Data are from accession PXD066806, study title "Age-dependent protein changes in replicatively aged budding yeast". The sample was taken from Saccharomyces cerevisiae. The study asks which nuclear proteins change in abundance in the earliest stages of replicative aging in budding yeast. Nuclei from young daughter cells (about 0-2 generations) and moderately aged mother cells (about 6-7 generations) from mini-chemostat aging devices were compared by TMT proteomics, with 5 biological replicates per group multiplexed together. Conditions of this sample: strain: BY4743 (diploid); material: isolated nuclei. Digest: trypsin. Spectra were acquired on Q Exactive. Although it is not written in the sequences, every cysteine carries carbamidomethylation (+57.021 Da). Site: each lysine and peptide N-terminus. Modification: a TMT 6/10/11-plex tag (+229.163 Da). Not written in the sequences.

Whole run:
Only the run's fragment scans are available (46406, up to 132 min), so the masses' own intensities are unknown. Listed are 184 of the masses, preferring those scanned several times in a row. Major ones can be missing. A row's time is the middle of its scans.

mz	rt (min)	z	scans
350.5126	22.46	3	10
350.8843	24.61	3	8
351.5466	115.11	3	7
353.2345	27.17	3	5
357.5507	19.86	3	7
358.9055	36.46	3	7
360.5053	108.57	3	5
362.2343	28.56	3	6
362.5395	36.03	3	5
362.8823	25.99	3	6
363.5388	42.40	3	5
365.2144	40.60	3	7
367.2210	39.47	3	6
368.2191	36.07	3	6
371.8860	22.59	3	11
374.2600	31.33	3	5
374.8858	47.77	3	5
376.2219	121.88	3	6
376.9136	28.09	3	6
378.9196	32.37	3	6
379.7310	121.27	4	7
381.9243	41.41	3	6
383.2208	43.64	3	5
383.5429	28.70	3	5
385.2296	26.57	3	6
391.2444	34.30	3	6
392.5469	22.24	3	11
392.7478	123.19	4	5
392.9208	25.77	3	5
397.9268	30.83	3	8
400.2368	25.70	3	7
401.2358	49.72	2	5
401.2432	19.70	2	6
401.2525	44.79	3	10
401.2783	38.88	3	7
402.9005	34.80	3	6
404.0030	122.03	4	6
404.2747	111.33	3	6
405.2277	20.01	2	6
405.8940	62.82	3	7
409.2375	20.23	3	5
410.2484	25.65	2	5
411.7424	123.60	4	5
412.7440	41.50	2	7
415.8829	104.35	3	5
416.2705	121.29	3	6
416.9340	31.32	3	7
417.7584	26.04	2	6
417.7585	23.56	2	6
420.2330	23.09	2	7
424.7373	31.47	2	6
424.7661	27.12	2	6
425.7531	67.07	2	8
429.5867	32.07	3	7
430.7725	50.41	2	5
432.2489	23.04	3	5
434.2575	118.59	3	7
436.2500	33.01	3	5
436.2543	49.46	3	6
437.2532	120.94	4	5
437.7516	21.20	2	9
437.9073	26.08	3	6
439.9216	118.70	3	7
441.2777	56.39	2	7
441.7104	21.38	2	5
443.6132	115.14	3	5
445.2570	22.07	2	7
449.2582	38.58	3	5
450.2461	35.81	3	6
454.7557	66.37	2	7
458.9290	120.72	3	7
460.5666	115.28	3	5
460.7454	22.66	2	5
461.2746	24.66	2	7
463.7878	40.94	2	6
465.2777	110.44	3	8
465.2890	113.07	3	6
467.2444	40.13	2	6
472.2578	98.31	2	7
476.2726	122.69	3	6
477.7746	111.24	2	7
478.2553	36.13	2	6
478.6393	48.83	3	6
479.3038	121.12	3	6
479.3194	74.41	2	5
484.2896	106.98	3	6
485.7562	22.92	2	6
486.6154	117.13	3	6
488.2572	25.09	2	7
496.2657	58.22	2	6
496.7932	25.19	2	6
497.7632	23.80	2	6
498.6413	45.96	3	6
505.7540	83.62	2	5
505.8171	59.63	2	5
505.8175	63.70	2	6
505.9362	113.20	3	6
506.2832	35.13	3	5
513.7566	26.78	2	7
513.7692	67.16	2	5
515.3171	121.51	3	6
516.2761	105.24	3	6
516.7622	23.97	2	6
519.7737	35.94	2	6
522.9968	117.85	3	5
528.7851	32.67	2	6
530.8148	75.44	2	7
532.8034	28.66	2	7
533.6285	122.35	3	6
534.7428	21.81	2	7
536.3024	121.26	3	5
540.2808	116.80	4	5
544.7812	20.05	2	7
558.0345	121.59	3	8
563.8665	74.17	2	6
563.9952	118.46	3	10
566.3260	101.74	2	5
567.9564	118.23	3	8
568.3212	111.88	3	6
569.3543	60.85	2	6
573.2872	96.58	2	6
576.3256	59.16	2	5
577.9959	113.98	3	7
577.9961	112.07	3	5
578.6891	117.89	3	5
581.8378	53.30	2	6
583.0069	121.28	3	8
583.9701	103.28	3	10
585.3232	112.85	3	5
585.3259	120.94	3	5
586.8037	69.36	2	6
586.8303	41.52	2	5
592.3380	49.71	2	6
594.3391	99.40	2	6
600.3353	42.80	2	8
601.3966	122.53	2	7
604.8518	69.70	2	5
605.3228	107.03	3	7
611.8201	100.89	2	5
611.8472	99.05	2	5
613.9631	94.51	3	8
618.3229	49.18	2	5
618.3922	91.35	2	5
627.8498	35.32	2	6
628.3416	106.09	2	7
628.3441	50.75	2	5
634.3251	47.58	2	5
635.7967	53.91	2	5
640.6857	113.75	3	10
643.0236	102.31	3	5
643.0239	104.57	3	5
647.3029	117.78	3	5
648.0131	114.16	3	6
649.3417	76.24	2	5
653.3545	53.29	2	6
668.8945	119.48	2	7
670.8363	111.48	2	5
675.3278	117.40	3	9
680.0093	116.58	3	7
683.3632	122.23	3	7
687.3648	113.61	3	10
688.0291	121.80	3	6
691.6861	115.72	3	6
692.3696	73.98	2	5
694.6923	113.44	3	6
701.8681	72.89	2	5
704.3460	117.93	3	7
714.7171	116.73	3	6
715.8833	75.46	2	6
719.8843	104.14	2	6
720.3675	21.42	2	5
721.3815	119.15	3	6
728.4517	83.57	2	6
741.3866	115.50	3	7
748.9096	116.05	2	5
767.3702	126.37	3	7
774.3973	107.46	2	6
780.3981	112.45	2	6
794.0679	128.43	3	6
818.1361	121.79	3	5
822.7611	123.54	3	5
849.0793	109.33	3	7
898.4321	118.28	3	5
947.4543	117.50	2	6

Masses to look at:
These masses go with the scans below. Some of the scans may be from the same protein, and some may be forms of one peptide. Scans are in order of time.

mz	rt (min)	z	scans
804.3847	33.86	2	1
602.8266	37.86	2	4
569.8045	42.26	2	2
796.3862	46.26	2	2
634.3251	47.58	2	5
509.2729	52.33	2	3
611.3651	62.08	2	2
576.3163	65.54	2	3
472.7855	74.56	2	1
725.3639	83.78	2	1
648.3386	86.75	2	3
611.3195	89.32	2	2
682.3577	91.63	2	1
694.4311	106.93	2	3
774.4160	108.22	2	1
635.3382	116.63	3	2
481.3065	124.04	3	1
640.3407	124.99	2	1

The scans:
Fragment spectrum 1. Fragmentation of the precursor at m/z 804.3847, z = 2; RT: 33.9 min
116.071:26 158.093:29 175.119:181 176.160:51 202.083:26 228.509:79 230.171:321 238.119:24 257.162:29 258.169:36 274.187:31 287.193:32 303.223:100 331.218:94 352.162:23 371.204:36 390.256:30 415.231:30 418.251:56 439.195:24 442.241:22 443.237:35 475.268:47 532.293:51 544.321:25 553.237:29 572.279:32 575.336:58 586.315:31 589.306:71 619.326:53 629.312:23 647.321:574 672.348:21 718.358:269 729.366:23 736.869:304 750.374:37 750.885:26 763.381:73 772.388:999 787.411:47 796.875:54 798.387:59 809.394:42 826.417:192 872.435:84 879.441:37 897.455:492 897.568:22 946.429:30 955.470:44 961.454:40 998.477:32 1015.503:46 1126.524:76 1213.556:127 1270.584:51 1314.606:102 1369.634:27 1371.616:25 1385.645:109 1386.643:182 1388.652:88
Possible peptides:
* TSGGDAPGM(ox)NSNVR: 95%
Protein: ATP-dependent 6-phosphofructokinase subunit beta (PFK2, P16862)
Fragment annotation: {"158.093": "y1-NH3", "175.119": "y1", "202.083": "int. SGG", "230.171": "whole tag", "257.162": "y2-NH3", "274.187": "y2", "303.223": "a1", "331.218": "b1", "371.204": "y3-NH3", "390.256": "a2", "418.251": "b2", "475.268": "b3", "532.293": "b4", "572.279": "y5-NH3", "589.306": "y5", "619.326": "a5", "629.312": "b5-H2O", "647.321": "b5", "672.348": "y6-CH4SO", "718.358": "b6", "729.366": "y7-CH4SO", "772.388": "p-CH4SO++", "826.417": "y8-CH4SO", "872.435": "b8", "897.455": "y9-CH4SO", "955.470": "b9-CH4SO", "961.454": "y9", "1126.524": "y12-CH4SO", "1213.556": "y13-CH4SO", "1270.584": "b12-CH4SO"}

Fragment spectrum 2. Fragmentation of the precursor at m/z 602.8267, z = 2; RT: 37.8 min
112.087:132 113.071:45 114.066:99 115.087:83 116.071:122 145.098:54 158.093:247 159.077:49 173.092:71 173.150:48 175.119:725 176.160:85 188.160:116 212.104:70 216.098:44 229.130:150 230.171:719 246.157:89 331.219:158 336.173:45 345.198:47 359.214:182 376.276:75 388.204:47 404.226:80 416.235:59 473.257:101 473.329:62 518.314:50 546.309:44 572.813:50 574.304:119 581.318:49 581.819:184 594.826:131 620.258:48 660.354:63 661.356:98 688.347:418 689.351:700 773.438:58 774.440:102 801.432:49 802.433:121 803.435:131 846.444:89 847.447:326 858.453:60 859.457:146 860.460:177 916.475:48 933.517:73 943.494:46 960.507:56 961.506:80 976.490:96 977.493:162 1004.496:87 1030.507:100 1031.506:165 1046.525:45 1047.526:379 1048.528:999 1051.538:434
Possible peptides:
* EGGTNIGTAR: 99%
Protein: ATP-dependent 6-phosphofructokinase subunit beta (PFK2, P16862)
Fragment annotation: {"112.087": "R-NH3 immonium", "158.093": "y1-NH3", "175.119": "y1", "216.098": "int. GGT", "229.130": "y2-NH3", "230.171": "whole tag", "246.157": "y2", "331.219": "a1", "359.214": "b1", "404.226": "y4", "416.235": "b2", "473.257": "b3", "546.309": "a4", "574.304": "b4", "660.354": "a5", "688.347": "b5", "773.438": "a6", "801.432": "b6", "846.444": "y9", "858.453": "b7"}

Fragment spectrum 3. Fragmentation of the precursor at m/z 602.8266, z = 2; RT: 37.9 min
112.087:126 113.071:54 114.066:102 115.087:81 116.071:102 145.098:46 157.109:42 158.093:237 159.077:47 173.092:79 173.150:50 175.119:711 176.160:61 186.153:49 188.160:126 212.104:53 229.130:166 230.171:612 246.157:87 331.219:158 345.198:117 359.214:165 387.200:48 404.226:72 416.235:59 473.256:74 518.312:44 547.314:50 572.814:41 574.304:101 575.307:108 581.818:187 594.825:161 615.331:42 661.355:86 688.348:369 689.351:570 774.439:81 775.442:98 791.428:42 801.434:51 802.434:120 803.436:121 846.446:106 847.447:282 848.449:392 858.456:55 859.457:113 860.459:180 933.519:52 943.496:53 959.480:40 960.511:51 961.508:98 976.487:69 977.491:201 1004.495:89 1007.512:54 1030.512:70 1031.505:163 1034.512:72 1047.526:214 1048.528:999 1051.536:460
The same precursor as scan 2 and at about the same time. The peaks in common include scan 2's b4, b5, b6, b7, y1, y2, y4 and y9.
Possible peptides:
* EGGTNIGTAR: 99%
Protein: ATP-dependent 6-phosphofructokinase subunit beta (PFK2, P16862)
Fragment annotation: {"112.087": "R-NH3 immonium", "157.109": "y1-H2O", "158.093": "y1-NH3", "175.119": "y1", "229.130": "y2-NH3", "230.171": "whole tag", "246.157": "y2", "331.219": "a1", "359.214": "b1", "387.200": "y4-NH3", "404.226": "y4", "416.235": "b2", "473.256": "b3", "574.304": "b4", "688.348": "b5", "801.434": "b6", "846.446": "y9", "858.456": "b7"}

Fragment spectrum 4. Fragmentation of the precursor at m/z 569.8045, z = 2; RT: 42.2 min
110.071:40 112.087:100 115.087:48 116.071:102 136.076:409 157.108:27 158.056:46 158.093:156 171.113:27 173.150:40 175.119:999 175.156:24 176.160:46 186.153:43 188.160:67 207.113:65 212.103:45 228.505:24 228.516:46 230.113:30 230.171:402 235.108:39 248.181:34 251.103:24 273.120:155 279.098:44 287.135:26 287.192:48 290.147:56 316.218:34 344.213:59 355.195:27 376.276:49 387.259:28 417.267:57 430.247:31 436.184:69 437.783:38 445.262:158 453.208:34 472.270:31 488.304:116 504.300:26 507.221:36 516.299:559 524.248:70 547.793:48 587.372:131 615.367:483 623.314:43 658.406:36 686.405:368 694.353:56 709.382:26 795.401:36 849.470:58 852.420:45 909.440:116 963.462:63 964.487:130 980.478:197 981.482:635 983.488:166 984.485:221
Possible peptides:
* GGTAVAYDR: 99%
Protein: ATP-dependent 6-phosphofructokinase subunit beta (PFK2, P16862)
Fragment annotation: {"112.087": "R-NH3 immonium", "136.076": "Y immonium", "157.108": "y1-H2O", "158.093": "y1-NH3", "171.113": "int. AV", "175.119": "y1", "207.113": "int. AY-CO", "212.103": "int. GTA-H2O", "230.113": "int. GTA", "230.171": "whole tag", "235.108": "int. AY", "251.103": "int. YD-CO", "273.120": "y2-NH3", "279.098": "int. YD", "287.192": "b1", "290.147": "y2", "316.218": "a2", "344.213": "b2", "417.267": "a3", "436.184": "y3-NH3", "445.262": "b3", "453.208": "y3", "488.304": "a4", "507.221": "y4-NH3", "516.299": "b4", "524.248": "y4", "587.372": "a5", "615.367": "b5", "623.314": "y5", "658.406": "a6", "686.405": "b6", "694.353": "y6", "795.401": "y7", "849.470": "b7", "852.420": "y8", "964.487": "b8"}

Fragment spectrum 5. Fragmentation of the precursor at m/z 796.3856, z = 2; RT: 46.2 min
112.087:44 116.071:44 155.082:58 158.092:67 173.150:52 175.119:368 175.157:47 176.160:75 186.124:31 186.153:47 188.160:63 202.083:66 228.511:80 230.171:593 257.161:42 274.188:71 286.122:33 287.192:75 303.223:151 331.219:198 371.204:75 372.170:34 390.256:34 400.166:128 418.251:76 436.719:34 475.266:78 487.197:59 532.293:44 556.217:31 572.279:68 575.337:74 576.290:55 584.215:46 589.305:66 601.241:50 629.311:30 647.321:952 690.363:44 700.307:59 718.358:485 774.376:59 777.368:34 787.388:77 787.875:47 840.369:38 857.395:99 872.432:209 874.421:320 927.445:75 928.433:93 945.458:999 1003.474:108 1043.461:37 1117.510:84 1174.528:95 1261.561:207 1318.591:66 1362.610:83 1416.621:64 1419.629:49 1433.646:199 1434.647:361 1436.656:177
Compared with scan 1, this peptide measures about 16.00 Da lighter. Recurring here: that scan's b2, b4, b5, b6, b8, y1, y2 and y5. Shifted by that mass: that scan's y9 to 945.458.
Possible peptides:
* TSGGDAPGMNSNVR: 99%
Protein: ATP-dependent 6-phosphofructokinase subunit beta (PFK2, P16862)
Fragment annotation: {"112.087": "R-NH3 immonium", "155.082": "int. PG", "158.092": "y1-NH3", "175.119": "y1", "202.083": "int. NS", "230.171": "whole tag", "257.161": "y2-NH3", "274.188": "y2", "286.122": "int. PGM", "303.223": "a1", "331.219": "b1", "371.204": "y3-NH3", "390.256": "a2", "400.166": "int. PGMN", "418.251": "b2", "487.197": "int. PGMNS", "532.293": "b4", "572.279": "y5-NH3", "589.305": "y5", "601.241": "int. PGMNSN", "629.311": "b5-H2O", "647.321": "b5", "690.363": "a6", "718.358": "b6", "777.368": "y7", "787.388": "p-H2O++", "787.875": "p-NH3++", "857.395": "y8-NH3", "872.432": "b8", "874.421": "y8", "927.445": "y9-H2O", "928.433": "y9-NH3", "945.458": "y9", "1003.474": "b9", "1043.461": "y10-NH3", "1117.510": "b10", "1174.528": "y12", "1261.561": "y13", "1318.591": "b12"}

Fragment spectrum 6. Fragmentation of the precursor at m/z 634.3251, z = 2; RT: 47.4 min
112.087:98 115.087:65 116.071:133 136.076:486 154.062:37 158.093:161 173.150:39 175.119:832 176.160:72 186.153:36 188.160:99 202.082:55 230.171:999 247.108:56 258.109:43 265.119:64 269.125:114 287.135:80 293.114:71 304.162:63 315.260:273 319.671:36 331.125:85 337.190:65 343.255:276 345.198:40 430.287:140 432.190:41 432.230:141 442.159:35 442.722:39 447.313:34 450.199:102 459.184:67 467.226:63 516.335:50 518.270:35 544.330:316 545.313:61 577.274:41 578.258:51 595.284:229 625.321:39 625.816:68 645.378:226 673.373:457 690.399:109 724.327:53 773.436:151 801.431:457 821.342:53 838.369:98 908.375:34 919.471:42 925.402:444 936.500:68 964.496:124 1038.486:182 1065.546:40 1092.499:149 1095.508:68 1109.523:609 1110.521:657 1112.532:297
Possible peptides:
* ISNEQYER: 99%
Protein: ATP-dependent 6-phosphofructokinase subunit beta (PFK2, P16862)
Fragment annotation: {"112.087": "R-NH3 immonium", "136.076": "Y immonium", "158.093": "y1-NH3", "175.119": "y1", "202.082": "int. SN", "230.171": "whole tag", "258.109": "int. EQ", "265.119": "int. YE-CO", "287.135": "y2-NH3", "293.114": "int. YE", "304.162": "y2", "315.260": "a1", "331.125": "int. SNE", "343.255": "b1", "430.287": "b2", "450.199": "y3-NH3", "459.184": "int. SNEQ", "467.226": "y3", "516.335": "a3", "544.330": "b3", "577.274": "y4-H2O", "578.258": "y4-NH3", "595.284": "y4", "625.321": "p-H2O++", "625.816": "p-NH3++", "645.378": "a4", "673.373": "b4", "724.327": "y5", "773.436": "a5", "801.431": "b5", "821.342": "y6-NH3", "838.369": "y6", "908.375": "y7-NH3", "925.402": "y7", "936.500": "a6", "964.496": "b6"}

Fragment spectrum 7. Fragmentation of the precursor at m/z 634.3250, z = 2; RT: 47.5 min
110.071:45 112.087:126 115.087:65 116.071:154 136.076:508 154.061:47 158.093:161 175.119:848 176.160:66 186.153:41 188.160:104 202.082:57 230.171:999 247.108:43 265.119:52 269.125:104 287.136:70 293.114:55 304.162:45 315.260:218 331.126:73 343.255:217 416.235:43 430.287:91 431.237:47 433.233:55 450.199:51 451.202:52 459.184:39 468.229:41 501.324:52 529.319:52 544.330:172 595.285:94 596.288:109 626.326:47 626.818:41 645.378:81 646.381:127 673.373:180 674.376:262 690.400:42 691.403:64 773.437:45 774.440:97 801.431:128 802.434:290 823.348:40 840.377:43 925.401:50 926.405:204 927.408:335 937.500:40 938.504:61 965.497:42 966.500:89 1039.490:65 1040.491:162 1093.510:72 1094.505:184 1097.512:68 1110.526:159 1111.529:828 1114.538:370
Same precursor as scan 6 and at about the same time. Shared peaks include that scan's b2, b3, b4, b5, y1, y2, y4 and y7.
Possible peptides:
* ISNEQYER: 99%
Protein: ATP-dependent 6-phosphofructokinase subunit beta (PFK2, P16862)
Fragment annotation: {"112.087": "R-NH3 immonium", "136.076": "Y immonium", "158.093": "y1-NH3", "175.119": "y1", "230.171": "whole tag", "287.136": "y2-NH3", "304.162": "y2", "315.260": "a1", "331.126": "int. SNE", "343.255": "b1", "430.287": "b2", "450.199": "y3-NH3", "459.184": "int. SNEQ", "544.330": "b3", "595.285": "y4", "645.378": "a4", "673.373": "b4", "773.437": "a5", "801.431": "b5", "925.401": "y7"}

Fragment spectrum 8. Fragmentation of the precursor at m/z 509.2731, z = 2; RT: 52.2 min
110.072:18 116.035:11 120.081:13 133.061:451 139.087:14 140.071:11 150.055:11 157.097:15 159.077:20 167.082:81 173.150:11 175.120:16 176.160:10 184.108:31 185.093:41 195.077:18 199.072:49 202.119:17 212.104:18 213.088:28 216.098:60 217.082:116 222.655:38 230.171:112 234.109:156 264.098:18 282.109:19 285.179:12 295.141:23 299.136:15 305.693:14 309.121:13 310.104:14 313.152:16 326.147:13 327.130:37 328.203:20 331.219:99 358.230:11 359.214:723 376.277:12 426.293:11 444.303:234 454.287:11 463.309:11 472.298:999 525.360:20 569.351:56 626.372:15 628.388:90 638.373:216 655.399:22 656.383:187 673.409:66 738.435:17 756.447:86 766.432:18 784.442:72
Possible peptides:
* EIPSQTN: 99%
Protein: Small ribosomal subunit protein eS7B (RPS7B, P48164)
Fragment annotation: {"116.035": "y1-NH3", "133.061": "y1", "157.097": "int. PS-CO", "167.082": "int. PS-H2O", "185.093": "int. PS", "216.098": "y2-H2O", "217.082": "y2-NH3", "230.171": "whole tag", "234.109": "y2", "295.141": "int. PSQ-H2O", "313.152": "int. PSQ", "331.219": "a1", "359.214": "b1", "444.303": "a2", "454.287": "b2-H2O", "472.298": "b2", "569.351": "b3", "628.388": "a4", "638.373": "b4-H2O", "656.383": "b4", "756.447": "a5", "766.432": "b5-H2O", "784.442": "b5"}

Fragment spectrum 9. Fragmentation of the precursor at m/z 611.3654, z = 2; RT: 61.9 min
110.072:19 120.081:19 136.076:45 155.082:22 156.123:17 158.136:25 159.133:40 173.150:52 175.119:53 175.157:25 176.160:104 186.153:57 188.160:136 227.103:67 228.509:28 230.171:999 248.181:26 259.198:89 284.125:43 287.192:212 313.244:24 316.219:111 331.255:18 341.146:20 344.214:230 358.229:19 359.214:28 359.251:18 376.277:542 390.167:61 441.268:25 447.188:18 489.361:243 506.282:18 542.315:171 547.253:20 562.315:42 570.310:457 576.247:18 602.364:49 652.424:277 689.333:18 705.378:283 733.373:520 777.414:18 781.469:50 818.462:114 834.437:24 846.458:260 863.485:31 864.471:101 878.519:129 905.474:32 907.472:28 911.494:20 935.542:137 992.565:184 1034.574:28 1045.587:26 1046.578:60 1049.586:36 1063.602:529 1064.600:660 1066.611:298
Possible peptides:
* GGPEYIK: 99%
Protein: ATP-dependent 6-phosphofructokinase subunit beta (PFK2, P16862)
Fragment annotation: {"136.076": "Y immonium", "155.082": "int. GP", "227.103": "int. PE", "230.171": "whole tag", "259.198": "a1", "284.125": "int. GPE", "287.192": "b1", "316.219": "a2", "344.214": "b2", "359.251": "y1-NH3", "376.277": "y1", "390.167": "int. PEY", "441.268": "b3", "447.188": "int. GPEY", "489.361": "y2", "542.315": "a4", "570.310": "b4", "602.364": "p-H2O++", "652.424": "y3", "705.378": "a5", "733.373": "b5", "781.469": "y4", "818.462": "a6", "846.458": "b6", "878.519": "y5", "935.542": "y6"}

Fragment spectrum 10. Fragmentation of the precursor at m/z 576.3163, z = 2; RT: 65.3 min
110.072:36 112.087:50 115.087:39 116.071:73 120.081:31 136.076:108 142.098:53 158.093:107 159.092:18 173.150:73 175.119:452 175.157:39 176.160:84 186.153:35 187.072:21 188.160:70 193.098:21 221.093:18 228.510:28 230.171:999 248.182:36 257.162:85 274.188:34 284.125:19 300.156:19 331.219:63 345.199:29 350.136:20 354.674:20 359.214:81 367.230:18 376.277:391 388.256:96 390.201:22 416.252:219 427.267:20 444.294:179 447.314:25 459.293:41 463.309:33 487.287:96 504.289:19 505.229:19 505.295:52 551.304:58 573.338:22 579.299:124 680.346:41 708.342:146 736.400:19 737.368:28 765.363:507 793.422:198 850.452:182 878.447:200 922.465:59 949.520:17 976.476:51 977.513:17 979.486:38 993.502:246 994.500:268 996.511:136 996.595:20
Possible peptides:
* EGYEGLVR: 99%
Protein: ATP-dependent 6-phosphofructokinase subunit beta (PFK2, P16862)
Fragment annotation: {"112.087": "R-NH3 immonium", "136.076": "Y immonium", "158.093": "y1-NH3", "175.119": "y1", "230.171": "whole tag", "257.162": "y2-NH3", "274.188": "y2", "300.156": "int. EGL", "331.219": "a1", "350.136": "int. GYE", "359.214": "b1", "427.267": "y4-NH3", "444.294": "y4", "551.304": "a3", "573.338": "y5", "579.299": "b3", "680.346": "a4", "708.342": "b4", "736.400": "y6", "737.368": "a5", "765.363": "b5", "793.422": "y7", "850.452": "a6", "878.447": "b6", "949.520": "a7", "977.513": "b7"}

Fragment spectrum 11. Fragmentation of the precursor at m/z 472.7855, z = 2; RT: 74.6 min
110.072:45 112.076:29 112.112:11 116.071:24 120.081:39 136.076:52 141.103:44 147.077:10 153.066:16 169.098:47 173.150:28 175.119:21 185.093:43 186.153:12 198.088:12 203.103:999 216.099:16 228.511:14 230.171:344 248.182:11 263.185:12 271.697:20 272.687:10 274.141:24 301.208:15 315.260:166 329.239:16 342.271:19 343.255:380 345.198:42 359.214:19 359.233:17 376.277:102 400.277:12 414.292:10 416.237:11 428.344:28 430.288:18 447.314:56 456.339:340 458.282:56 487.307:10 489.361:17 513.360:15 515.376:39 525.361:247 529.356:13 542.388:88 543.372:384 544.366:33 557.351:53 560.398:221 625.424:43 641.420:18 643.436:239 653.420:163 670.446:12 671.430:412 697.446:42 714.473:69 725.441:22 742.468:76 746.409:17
Possible peptides:
* ILSQAPS: 95%
Protein: Small ribosomal subunit protein eS7B (RPS7B, P48164)
Fragment annotation: {"141.103": "int. AP-CO", "169.098": "int. AP", "185.093": "y2-H2O", "198.088": "int. SQ-H2O", "203.103": "y2", "216.099": "int. SQ", "230.171": "whole tag", "274.141": "y3", "315.260": "a1", "343.255": "b1", "428.344": "a2", "456.339": "b2", "515.376": "a3", "525.361": "b3-H2O", "543.372": "b3", "643.436": "a4", "653.420": "b4-H2O", "671.430": "b4", "714.473": "a5", "725.441": "b5-NH3", "742.468": "b5"}

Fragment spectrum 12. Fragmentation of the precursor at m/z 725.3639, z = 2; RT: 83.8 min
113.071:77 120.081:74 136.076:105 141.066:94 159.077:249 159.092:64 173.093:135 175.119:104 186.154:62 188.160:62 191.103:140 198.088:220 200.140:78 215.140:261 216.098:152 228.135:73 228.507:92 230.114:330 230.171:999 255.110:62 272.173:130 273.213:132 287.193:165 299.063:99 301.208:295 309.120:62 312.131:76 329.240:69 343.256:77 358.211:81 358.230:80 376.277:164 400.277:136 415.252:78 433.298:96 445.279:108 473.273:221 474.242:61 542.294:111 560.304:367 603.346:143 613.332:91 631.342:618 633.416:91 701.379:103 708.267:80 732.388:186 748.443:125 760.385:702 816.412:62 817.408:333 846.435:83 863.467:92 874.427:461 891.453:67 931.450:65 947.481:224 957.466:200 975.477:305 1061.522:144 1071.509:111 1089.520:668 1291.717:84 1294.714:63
Possible peptides:
* GWSAEGGTNIGTA: 99%
Protein: ATP-dependent 6-phosphofructokinase subunit beta (PFK2, P16862)
Fragment annotation: {"141.066": "int. SA-H2O", "159.077": "int. SA", "159.092": "W immonium", "173.093": "y2-H2O", "191.103": "y2", "198.088": "int. TN-H2O", "200.140": "int. NI-CO", "216.098": "int. TN", "228.135": "int. NI", "230.114": "y3-H2O", "230.171": "whole tag", "287.193": "b1", "445.279": "a2", "473.273": "b2", "542.294": "b3-H2O", "560.304": "b3", "603.346": "a4", "613.332": "b4-H2O", "631.342": "b4", "732.388": "a5", "760.385": "b5", "817.408": "b6", "846.435": "a7", "874.427": "b7", "947.481": "a8", "957.466": "b8-H2O", "975.477": "b8", "1061.522": "a9", "1071.509": "b9-H2O", "1089.520": "b9"}

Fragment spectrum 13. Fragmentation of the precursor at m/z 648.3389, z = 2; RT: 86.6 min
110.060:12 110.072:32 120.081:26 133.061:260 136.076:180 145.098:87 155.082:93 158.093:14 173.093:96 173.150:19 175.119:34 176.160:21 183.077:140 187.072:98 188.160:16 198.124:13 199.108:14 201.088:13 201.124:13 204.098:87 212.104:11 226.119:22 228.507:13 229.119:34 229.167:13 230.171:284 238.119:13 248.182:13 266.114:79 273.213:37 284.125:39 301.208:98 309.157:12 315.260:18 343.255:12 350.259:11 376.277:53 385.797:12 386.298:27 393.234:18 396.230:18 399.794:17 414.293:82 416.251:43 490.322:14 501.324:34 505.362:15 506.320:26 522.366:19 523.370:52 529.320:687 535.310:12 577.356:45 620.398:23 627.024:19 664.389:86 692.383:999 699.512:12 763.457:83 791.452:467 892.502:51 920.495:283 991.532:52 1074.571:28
Possible peptides:
* AIDYVEATAN: 99%
Protein: ATP-dependent 6-phosphofructokinase subunit beta (PFK2, P16862)
Fragment annotation: {"133.061": "y1", "136.076": "Y immonium", "145.098": "int. AT-CO", "155.082": "int. AT-H2O", "173.093": "int. AT", "183.077": "int. EA-H2O", "187.072": "y2-NH3", "201.088": "int. EA", "201.124": "int. ID-CO", "204.098": "y2", "229.119": "int. ID", "230.171": "whole tag", "273.213": "a1", "301.208": "b1", "386.298": "a2", "414.293": "b2", "501.324": "a3", "529.320": "b3", "664.389": "a4", "692.383": "b4", "763.457": "a5", "791.452": "b5", "892.502": "a6", "920.495": "b6", "991.532": "b7", "1074.571": "b8-H2O"}

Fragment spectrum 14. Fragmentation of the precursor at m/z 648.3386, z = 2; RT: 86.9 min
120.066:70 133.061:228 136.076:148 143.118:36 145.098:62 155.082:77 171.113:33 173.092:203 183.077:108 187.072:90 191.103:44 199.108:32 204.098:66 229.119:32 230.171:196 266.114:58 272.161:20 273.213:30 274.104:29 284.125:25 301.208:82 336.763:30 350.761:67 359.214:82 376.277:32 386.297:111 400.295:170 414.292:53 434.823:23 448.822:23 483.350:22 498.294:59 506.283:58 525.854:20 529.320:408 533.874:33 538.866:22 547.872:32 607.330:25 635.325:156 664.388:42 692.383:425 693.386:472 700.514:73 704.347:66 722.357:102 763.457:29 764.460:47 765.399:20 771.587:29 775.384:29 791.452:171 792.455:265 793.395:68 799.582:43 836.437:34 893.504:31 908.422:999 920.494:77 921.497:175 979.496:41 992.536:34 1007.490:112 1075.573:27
The same precursor as scan 13 and at about the same time. Shared peaks include that scan's b1, b2, b3, b4, b5, b6, y1 and y2.
Possible peptides:
* AIDYVEATAN: 99%
Protein: ATP-dependent 6-phosphofructokinase subunit beta (PFK2, P16862)
Fragment annotation: {"133.061": "y1", "136.076": "Y immonium", "187.072": "y2-NH3", "204.098": "y2", "230.171": "whole tag", "273.213": "a1", "301.208": "b1", "386.297": "a2", "414.292": "b2", "529.320": "b3", "664.388": "a4", "692.383": "b4", "763.457": "a5", "791.452": "b5", "920.494": "b6"}

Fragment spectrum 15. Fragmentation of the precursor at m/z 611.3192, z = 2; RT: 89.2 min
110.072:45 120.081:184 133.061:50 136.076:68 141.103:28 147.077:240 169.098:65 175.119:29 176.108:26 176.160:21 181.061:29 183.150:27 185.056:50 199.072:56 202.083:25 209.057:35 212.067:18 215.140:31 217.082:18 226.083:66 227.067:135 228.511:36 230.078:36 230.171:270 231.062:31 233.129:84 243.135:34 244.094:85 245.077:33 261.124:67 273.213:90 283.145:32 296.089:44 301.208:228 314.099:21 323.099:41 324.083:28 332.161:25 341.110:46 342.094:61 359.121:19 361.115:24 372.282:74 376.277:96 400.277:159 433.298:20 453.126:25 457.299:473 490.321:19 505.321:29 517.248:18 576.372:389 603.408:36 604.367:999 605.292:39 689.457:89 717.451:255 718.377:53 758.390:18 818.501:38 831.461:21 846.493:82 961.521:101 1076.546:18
Possible peptides:
* AVGFIEDNQ: 99%
Protein: a variant or close relative of ATP-dependent 6-phosphofructokinase subunit beta (PFK2, P16862)
Fragment annotation: {"120.081": "F immonium", "147.077": "y1", "202.083": "int. DN-CO", "215.140": "int. IE-CO", "217.082": "int. ED-CO", "227.067": "int. ED-H2O", "230.078": "int. DN", "230.171": "whole tag", "243.135": "int. IE", "244.094": "y2-NH3", "245.077": "int. ED", "273.213": "a1", "301.208": "b1", "359.121": "y3-NH3", "372.282": "a2", "400.277": "b2", "457.299": "b3", "576.372": "a4", "604.367": "b4", "689.457": "a5", "717.451": "b5", "818.501": "a6", "846.493": "b6", "961.521": "b7"}

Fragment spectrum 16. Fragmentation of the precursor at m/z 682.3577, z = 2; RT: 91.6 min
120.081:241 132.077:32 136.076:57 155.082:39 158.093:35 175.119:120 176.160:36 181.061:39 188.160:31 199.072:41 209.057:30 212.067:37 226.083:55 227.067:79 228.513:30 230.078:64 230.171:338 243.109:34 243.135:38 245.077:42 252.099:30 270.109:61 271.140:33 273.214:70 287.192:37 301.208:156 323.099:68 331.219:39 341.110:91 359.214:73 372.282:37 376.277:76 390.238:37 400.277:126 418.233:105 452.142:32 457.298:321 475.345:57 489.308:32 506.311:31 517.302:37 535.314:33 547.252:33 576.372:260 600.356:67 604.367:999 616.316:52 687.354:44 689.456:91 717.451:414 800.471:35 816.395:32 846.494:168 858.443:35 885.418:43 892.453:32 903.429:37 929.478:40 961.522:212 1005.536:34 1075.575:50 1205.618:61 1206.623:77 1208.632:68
Against scan 15, the neutral mass is about 142.08 Da heavier. The peaks in common include that scan's b1, b2, b3, b4, b5, b6 and b7.
Possible peptides:
* AVGFIEDNQAA: 99%
Protein: a variant or close relative of ATP-dependent 6-phosphofructokinase subunit beta (PFK2, P16862)
Fragment annotation: {"120.081": "F immonium", "227.067": "int. ED-H2O", "230.078": "int. DN", "230.171": "whole tag", "243.109": "int. NQ", "243.135": "int. IE", "245.077": "int. ED", "271.140": "y3-H2O", "273.214": "a1", "301.208": "b1", "372.282": "a2", "400.277": "b2", "457.298": "b3", "576.372": "a4", "604.367": "b4", "689.456": "a5", "717.451": "b5", "846.494": "b6", "961.522": "b7", "1075.575": "b8"}

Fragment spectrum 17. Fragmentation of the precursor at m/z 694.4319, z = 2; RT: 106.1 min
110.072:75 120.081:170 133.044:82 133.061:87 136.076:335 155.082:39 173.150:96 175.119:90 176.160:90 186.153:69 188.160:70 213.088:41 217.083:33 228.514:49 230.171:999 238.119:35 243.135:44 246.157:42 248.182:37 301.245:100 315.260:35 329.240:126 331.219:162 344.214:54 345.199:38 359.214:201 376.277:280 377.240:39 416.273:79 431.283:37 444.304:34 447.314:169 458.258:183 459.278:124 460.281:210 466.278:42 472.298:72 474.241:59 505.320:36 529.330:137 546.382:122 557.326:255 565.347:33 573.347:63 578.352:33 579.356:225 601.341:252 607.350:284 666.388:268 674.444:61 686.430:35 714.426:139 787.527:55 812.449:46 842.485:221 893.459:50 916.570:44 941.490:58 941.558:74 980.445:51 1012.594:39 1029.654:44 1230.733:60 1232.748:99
Possible peptides:
* ELELQVAK: 99%
Protein: Small ribosomal subunit protein eS7B (RPS7B, P48164)
Fragment annotation: {"230.171": "whole tag", "331.219": "a1", "359.214": "b1", "376.277": "y1", "444.304": "a2", "447.314": "y2", "472.298": "b2", "546.382": "y3", "573.347": "a3", "601.341": "b3", "674.444": "y4", "686.430": "a4", "714.426": "b4", "787.527": "y5", "842.485": "b5", "916.570": "y6", "941.558": "b6", "1012.594": "b7", "1029.654": "y7"}

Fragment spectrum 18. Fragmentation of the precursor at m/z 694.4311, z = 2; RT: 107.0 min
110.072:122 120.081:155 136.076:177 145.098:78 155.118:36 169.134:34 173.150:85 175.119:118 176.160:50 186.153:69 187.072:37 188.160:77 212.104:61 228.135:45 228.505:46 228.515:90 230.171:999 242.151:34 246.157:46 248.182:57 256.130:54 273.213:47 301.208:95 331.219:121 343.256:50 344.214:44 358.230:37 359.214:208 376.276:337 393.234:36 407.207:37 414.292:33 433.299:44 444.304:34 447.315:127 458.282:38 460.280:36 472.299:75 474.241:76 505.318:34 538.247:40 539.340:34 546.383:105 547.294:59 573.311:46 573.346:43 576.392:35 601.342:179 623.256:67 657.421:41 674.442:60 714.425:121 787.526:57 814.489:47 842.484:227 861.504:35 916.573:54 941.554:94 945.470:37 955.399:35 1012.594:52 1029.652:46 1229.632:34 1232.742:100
Same precursor as scan 17. Shared peaks include scan 17's b7, y1, y2, y3, y4, y5, y6 and y7.
Possible peptides:
* ELELQVAK: 99%
Protein: Small ribosomal subunit protein eS7B (RPS7B, P48164)
Fragment annotation: {"230.171": "whole tag", "331.219": "a1", "359.214": "b1", "376.276": "y1", "444.304": "a2", "447.315": "y2", "472.299": "b2", "546.383": "y3", "573.346": "a3", "601.342": "b3", "657.421": "y4-NH3", "674.442": "y4", "714.425": "b4", "787.526": "y5", "814.489": "a5", "842.484": "b5", "916.573": "y6", "941.554": "b6", "1012.594": "b7", "1029.652": "y7"}

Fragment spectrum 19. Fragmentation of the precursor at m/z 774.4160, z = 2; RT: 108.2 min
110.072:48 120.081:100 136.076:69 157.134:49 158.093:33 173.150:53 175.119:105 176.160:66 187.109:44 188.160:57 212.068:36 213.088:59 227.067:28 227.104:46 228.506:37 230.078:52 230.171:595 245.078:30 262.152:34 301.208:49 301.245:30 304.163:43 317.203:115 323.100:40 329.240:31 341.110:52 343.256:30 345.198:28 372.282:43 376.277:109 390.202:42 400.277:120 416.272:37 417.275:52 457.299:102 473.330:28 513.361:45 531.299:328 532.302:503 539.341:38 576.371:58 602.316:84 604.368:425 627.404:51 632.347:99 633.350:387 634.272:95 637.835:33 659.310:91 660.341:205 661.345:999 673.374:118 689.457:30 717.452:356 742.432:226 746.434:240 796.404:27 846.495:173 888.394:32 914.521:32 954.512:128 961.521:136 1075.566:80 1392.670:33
Compared with scan 16, the neutral mass is about 184.12 Da heavier. Recurring here: scan 16's b1, b2, b3, b4, b5, b6, b7 and b8.
Possible peptides:
* AVGFIEDNQAAIA: 99%
Protein: a variant or close relative of ATP-dependent 6-phosphofructokinase subunit beta (PFK2, P16862)
Fragment annotation: {"120.081": "F immonium", "230.171": "whole tag", "301.208": "b1", "372.282": "a2", "390.202": "int. FIE", "400.277": "b2", "457.299": "b3", "576.371": "a4", "604.368": "b4", "689.457": "a5", "717.452": "b5", "846.495": "b6", "961.521": "b7", "1075.566": "b8"}

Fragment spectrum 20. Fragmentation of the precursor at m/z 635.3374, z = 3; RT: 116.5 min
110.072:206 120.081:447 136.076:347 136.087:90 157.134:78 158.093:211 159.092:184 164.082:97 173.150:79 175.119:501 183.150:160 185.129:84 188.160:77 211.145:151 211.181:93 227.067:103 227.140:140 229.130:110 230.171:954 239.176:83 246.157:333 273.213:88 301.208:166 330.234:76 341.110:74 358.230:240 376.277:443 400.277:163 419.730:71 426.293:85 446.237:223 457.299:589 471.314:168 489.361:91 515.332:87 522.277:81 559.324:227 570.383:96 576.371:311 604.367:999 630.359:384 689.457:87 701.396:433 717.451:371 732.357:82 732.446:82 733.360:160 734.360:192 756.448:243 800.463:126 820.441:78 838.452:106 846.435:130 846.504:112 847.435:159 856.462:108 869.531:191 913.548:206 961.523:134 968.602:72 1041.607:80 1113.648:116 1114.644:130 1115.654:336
Compared with scan 19, the neutral mass is about 356.17 Da heavier. Recurring here: that scan's b1, b2, b3, b4, b5 and b7.
Possible peptides:
* AVGFIEDNQAAIAEAR: 99%
Protein: a variant or close relative of ATP-dependent 6-phosphofructokinase subunit beta (PFK2, P16862)
Fragment annotation: {"120.081": "F immonium", "157.134": "int. AI-CO", "158.093": "y1-NH3", "175.119": "y1", "185.129": "int. AI", "229.130": "y2-NH3", "230.171": "whole tag", "246.157": "y2", "273.213": "a1", "301.208": "b1", "400.277": "b2", "446.237": "y4", "457.299": "b3", "559.324": "y5", "576.371": "a4", "604.367": "b4", "630.359": "y6", "689.457": "a5", "701.396": "y7", "717.451": "b5", "961.523": "b7"}

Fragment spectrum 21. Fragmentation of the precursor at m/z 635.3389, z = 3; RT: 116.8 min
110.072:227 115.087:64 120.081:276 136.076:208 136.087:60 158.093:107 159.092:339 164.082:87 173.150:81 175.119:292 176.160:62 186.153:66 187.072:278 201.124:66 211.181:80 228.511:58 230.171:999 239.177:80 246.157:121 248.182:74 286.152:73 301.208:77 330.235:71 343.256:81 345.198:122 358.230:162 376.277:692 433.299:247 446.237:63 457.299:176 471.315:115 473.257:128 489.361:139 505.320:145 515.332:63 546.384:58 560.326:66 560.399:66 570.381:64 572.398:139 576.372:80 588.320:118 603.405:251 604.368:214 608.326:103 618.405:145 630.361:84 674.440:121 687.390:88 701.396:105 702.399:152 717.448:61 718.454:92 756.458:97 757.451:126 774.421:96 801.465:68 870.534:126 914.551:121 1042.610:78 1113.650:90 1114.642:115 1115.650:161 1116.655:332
Same precursor as scan 20 and at about the same time. Shared peaks include that scan's b3, b4, b5, y1, y2, y4, y6 and y7.
Possible peptides:
* AVGFIEDNQAAIAEAR: 98%
Protein: a variant or close relative of ATP-dependent 6-phosphofructokinase subunit beta (PFK2, P16862)
Fragment annotation: {"120.081": "F immonium", "158.093": "y1-NH3", "175.119": "y1", "230.171": "whole tag", "246.157": "y2", "301.208": "b1", "446.237": "y4", "457.299": "b3", "576.372": "a4", "604.368": "b4", "630.361": "y6", "701.396": "y7", "717.448": "b5"}

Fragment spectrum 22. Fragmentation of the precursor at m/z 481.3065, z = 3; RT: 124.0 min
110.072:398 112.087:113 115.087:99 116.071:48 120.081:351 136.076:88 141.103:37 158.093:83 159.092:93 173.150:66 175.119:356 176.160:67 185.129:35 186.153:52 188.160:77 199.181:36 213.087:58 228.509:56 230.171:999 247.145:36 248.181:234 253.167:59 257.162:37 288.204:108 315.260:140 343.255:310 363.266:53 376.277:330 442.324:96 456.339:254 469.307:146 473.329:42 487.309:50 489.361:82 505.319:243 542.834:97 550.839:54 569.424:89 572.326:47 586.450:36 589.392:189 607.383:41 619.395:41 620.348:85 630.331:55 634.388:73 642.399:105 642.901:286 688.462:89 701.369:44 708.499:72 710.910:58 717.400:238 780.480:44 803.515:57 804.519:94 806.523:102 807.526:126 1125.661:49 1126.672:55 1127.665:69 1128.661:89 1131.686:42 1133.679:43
Possible peptides:
* ILLRPDEK: 99%
Protein: ATP-dependent 6-phosphofructokinase subunit beta (PFK2, P16862)
Fragment annotation: {"112.087": "R-NH3 immonium", "230.171": "whole tag", "253.167": "y2++", "315.260": "a1", "343.255": "b1", "363.266": "b4++", "376.277": "y1", "456.339": "b2", "469.307": "b6++", "487.309": "y2-H2O", "505.319": "y2", "569.424": "b3", "620.348": "y3", "708.499": "b4-NH3", "717.400": "y4"}

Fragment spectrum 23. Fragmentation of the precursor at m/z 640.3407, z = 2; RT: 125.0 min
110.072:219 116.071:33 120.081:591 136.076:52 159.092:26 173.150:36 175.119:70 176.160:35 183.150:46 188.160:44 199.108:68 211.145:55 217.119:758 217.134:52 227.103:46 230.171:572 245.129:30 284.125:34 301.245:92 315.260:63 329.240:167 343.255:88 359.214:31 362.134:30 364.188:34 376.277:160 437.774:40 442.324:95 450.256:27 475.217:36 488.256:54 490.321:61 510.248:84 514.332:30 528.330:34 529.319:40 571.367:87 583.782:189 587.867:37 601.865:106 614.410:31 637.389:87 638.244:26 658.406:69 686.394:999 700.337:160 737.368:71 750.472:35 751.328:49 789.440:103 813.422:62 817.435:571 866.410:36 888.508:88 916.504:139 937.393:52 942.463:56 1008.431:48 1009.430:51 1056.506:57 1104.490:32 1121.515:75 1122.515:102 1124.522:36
Possible peptides:
* VLEDMVFPT: 99%
Protein: Small ribosomal subunit protein eS7B (RPS7B, P48164)
Fragment annotation: {"120.081": "F immonium", "199.108": "y2-H2O", "217.119": "y2", "217.134": "int. FP-CO", "230.171": "whole tag", "245.129": "int. FP", "301.245": "a1", "329.240": "b1", "364.188": "y3", "442.324": "b2", "571.367": "b3", "686.394": "b4", "789.440": "a5", "817.435": "b5", "888.508": "a6", "916.504": "b6"}

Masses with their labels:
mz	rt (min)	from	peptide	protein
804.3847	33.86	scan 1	TSGGDAPGM(ox)NSNVR	PFK2
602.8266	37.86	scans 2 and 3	EGGTNIGTAR	PFK2
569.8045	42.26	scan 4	GGTAVAYDR	PFK2
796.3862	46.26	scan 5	TSGGDAPGMNSNVR	PFK2
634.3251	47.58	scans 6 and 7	ISNEQYER	PFK2
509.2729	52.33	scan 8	EIPSQTN	RPS7B
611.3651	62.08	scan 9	GGPEYIK	PFK2
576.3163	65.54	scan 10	EGYEGLVR	PFK2
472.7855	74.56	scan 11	ILSQAPS	RPS7B
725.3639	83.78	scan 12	GWSAEGGTNIGTA	PFK2
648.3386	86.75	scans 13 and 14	AIDYVEATAN	PFK2
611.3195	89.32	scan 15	AVGFIEDNQ	a variant or close relative of PFK2
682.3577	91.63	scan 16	AVGFIEDNQAA	a variant or close relative of PFK2
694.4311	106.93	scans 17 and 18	ELELQVAK	RPS7B
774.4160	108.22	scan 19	AVGFIEDNQAAIA	a variant or close relative of PFK2
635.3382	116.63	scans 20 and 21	AVGFIEDNQAAIAEAR	a variant or close relative of PFK2
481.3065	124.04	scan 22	ILLRPDEK	PFK2
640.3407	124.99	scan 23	VLEDMVFPT	RPS7B

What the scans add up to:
- Scans 1, 2, 3, 4, 5, 6, 7, 9, 10, 12, 13, 14, 15, 16, 19, 20, 21 and 22: 13 peptides of ATP-dependent 6-phosphofructokinase subunit beta (PFK2, P16862) or of its close relatives.
- Scans 8, 11, 17, 18 and 23: 4 peptides of Small ribosomal subunit protein eS7B (RPS7B, P48164). These scans cover residues 8-22, 125-133 and 184-190 of its 190 residues.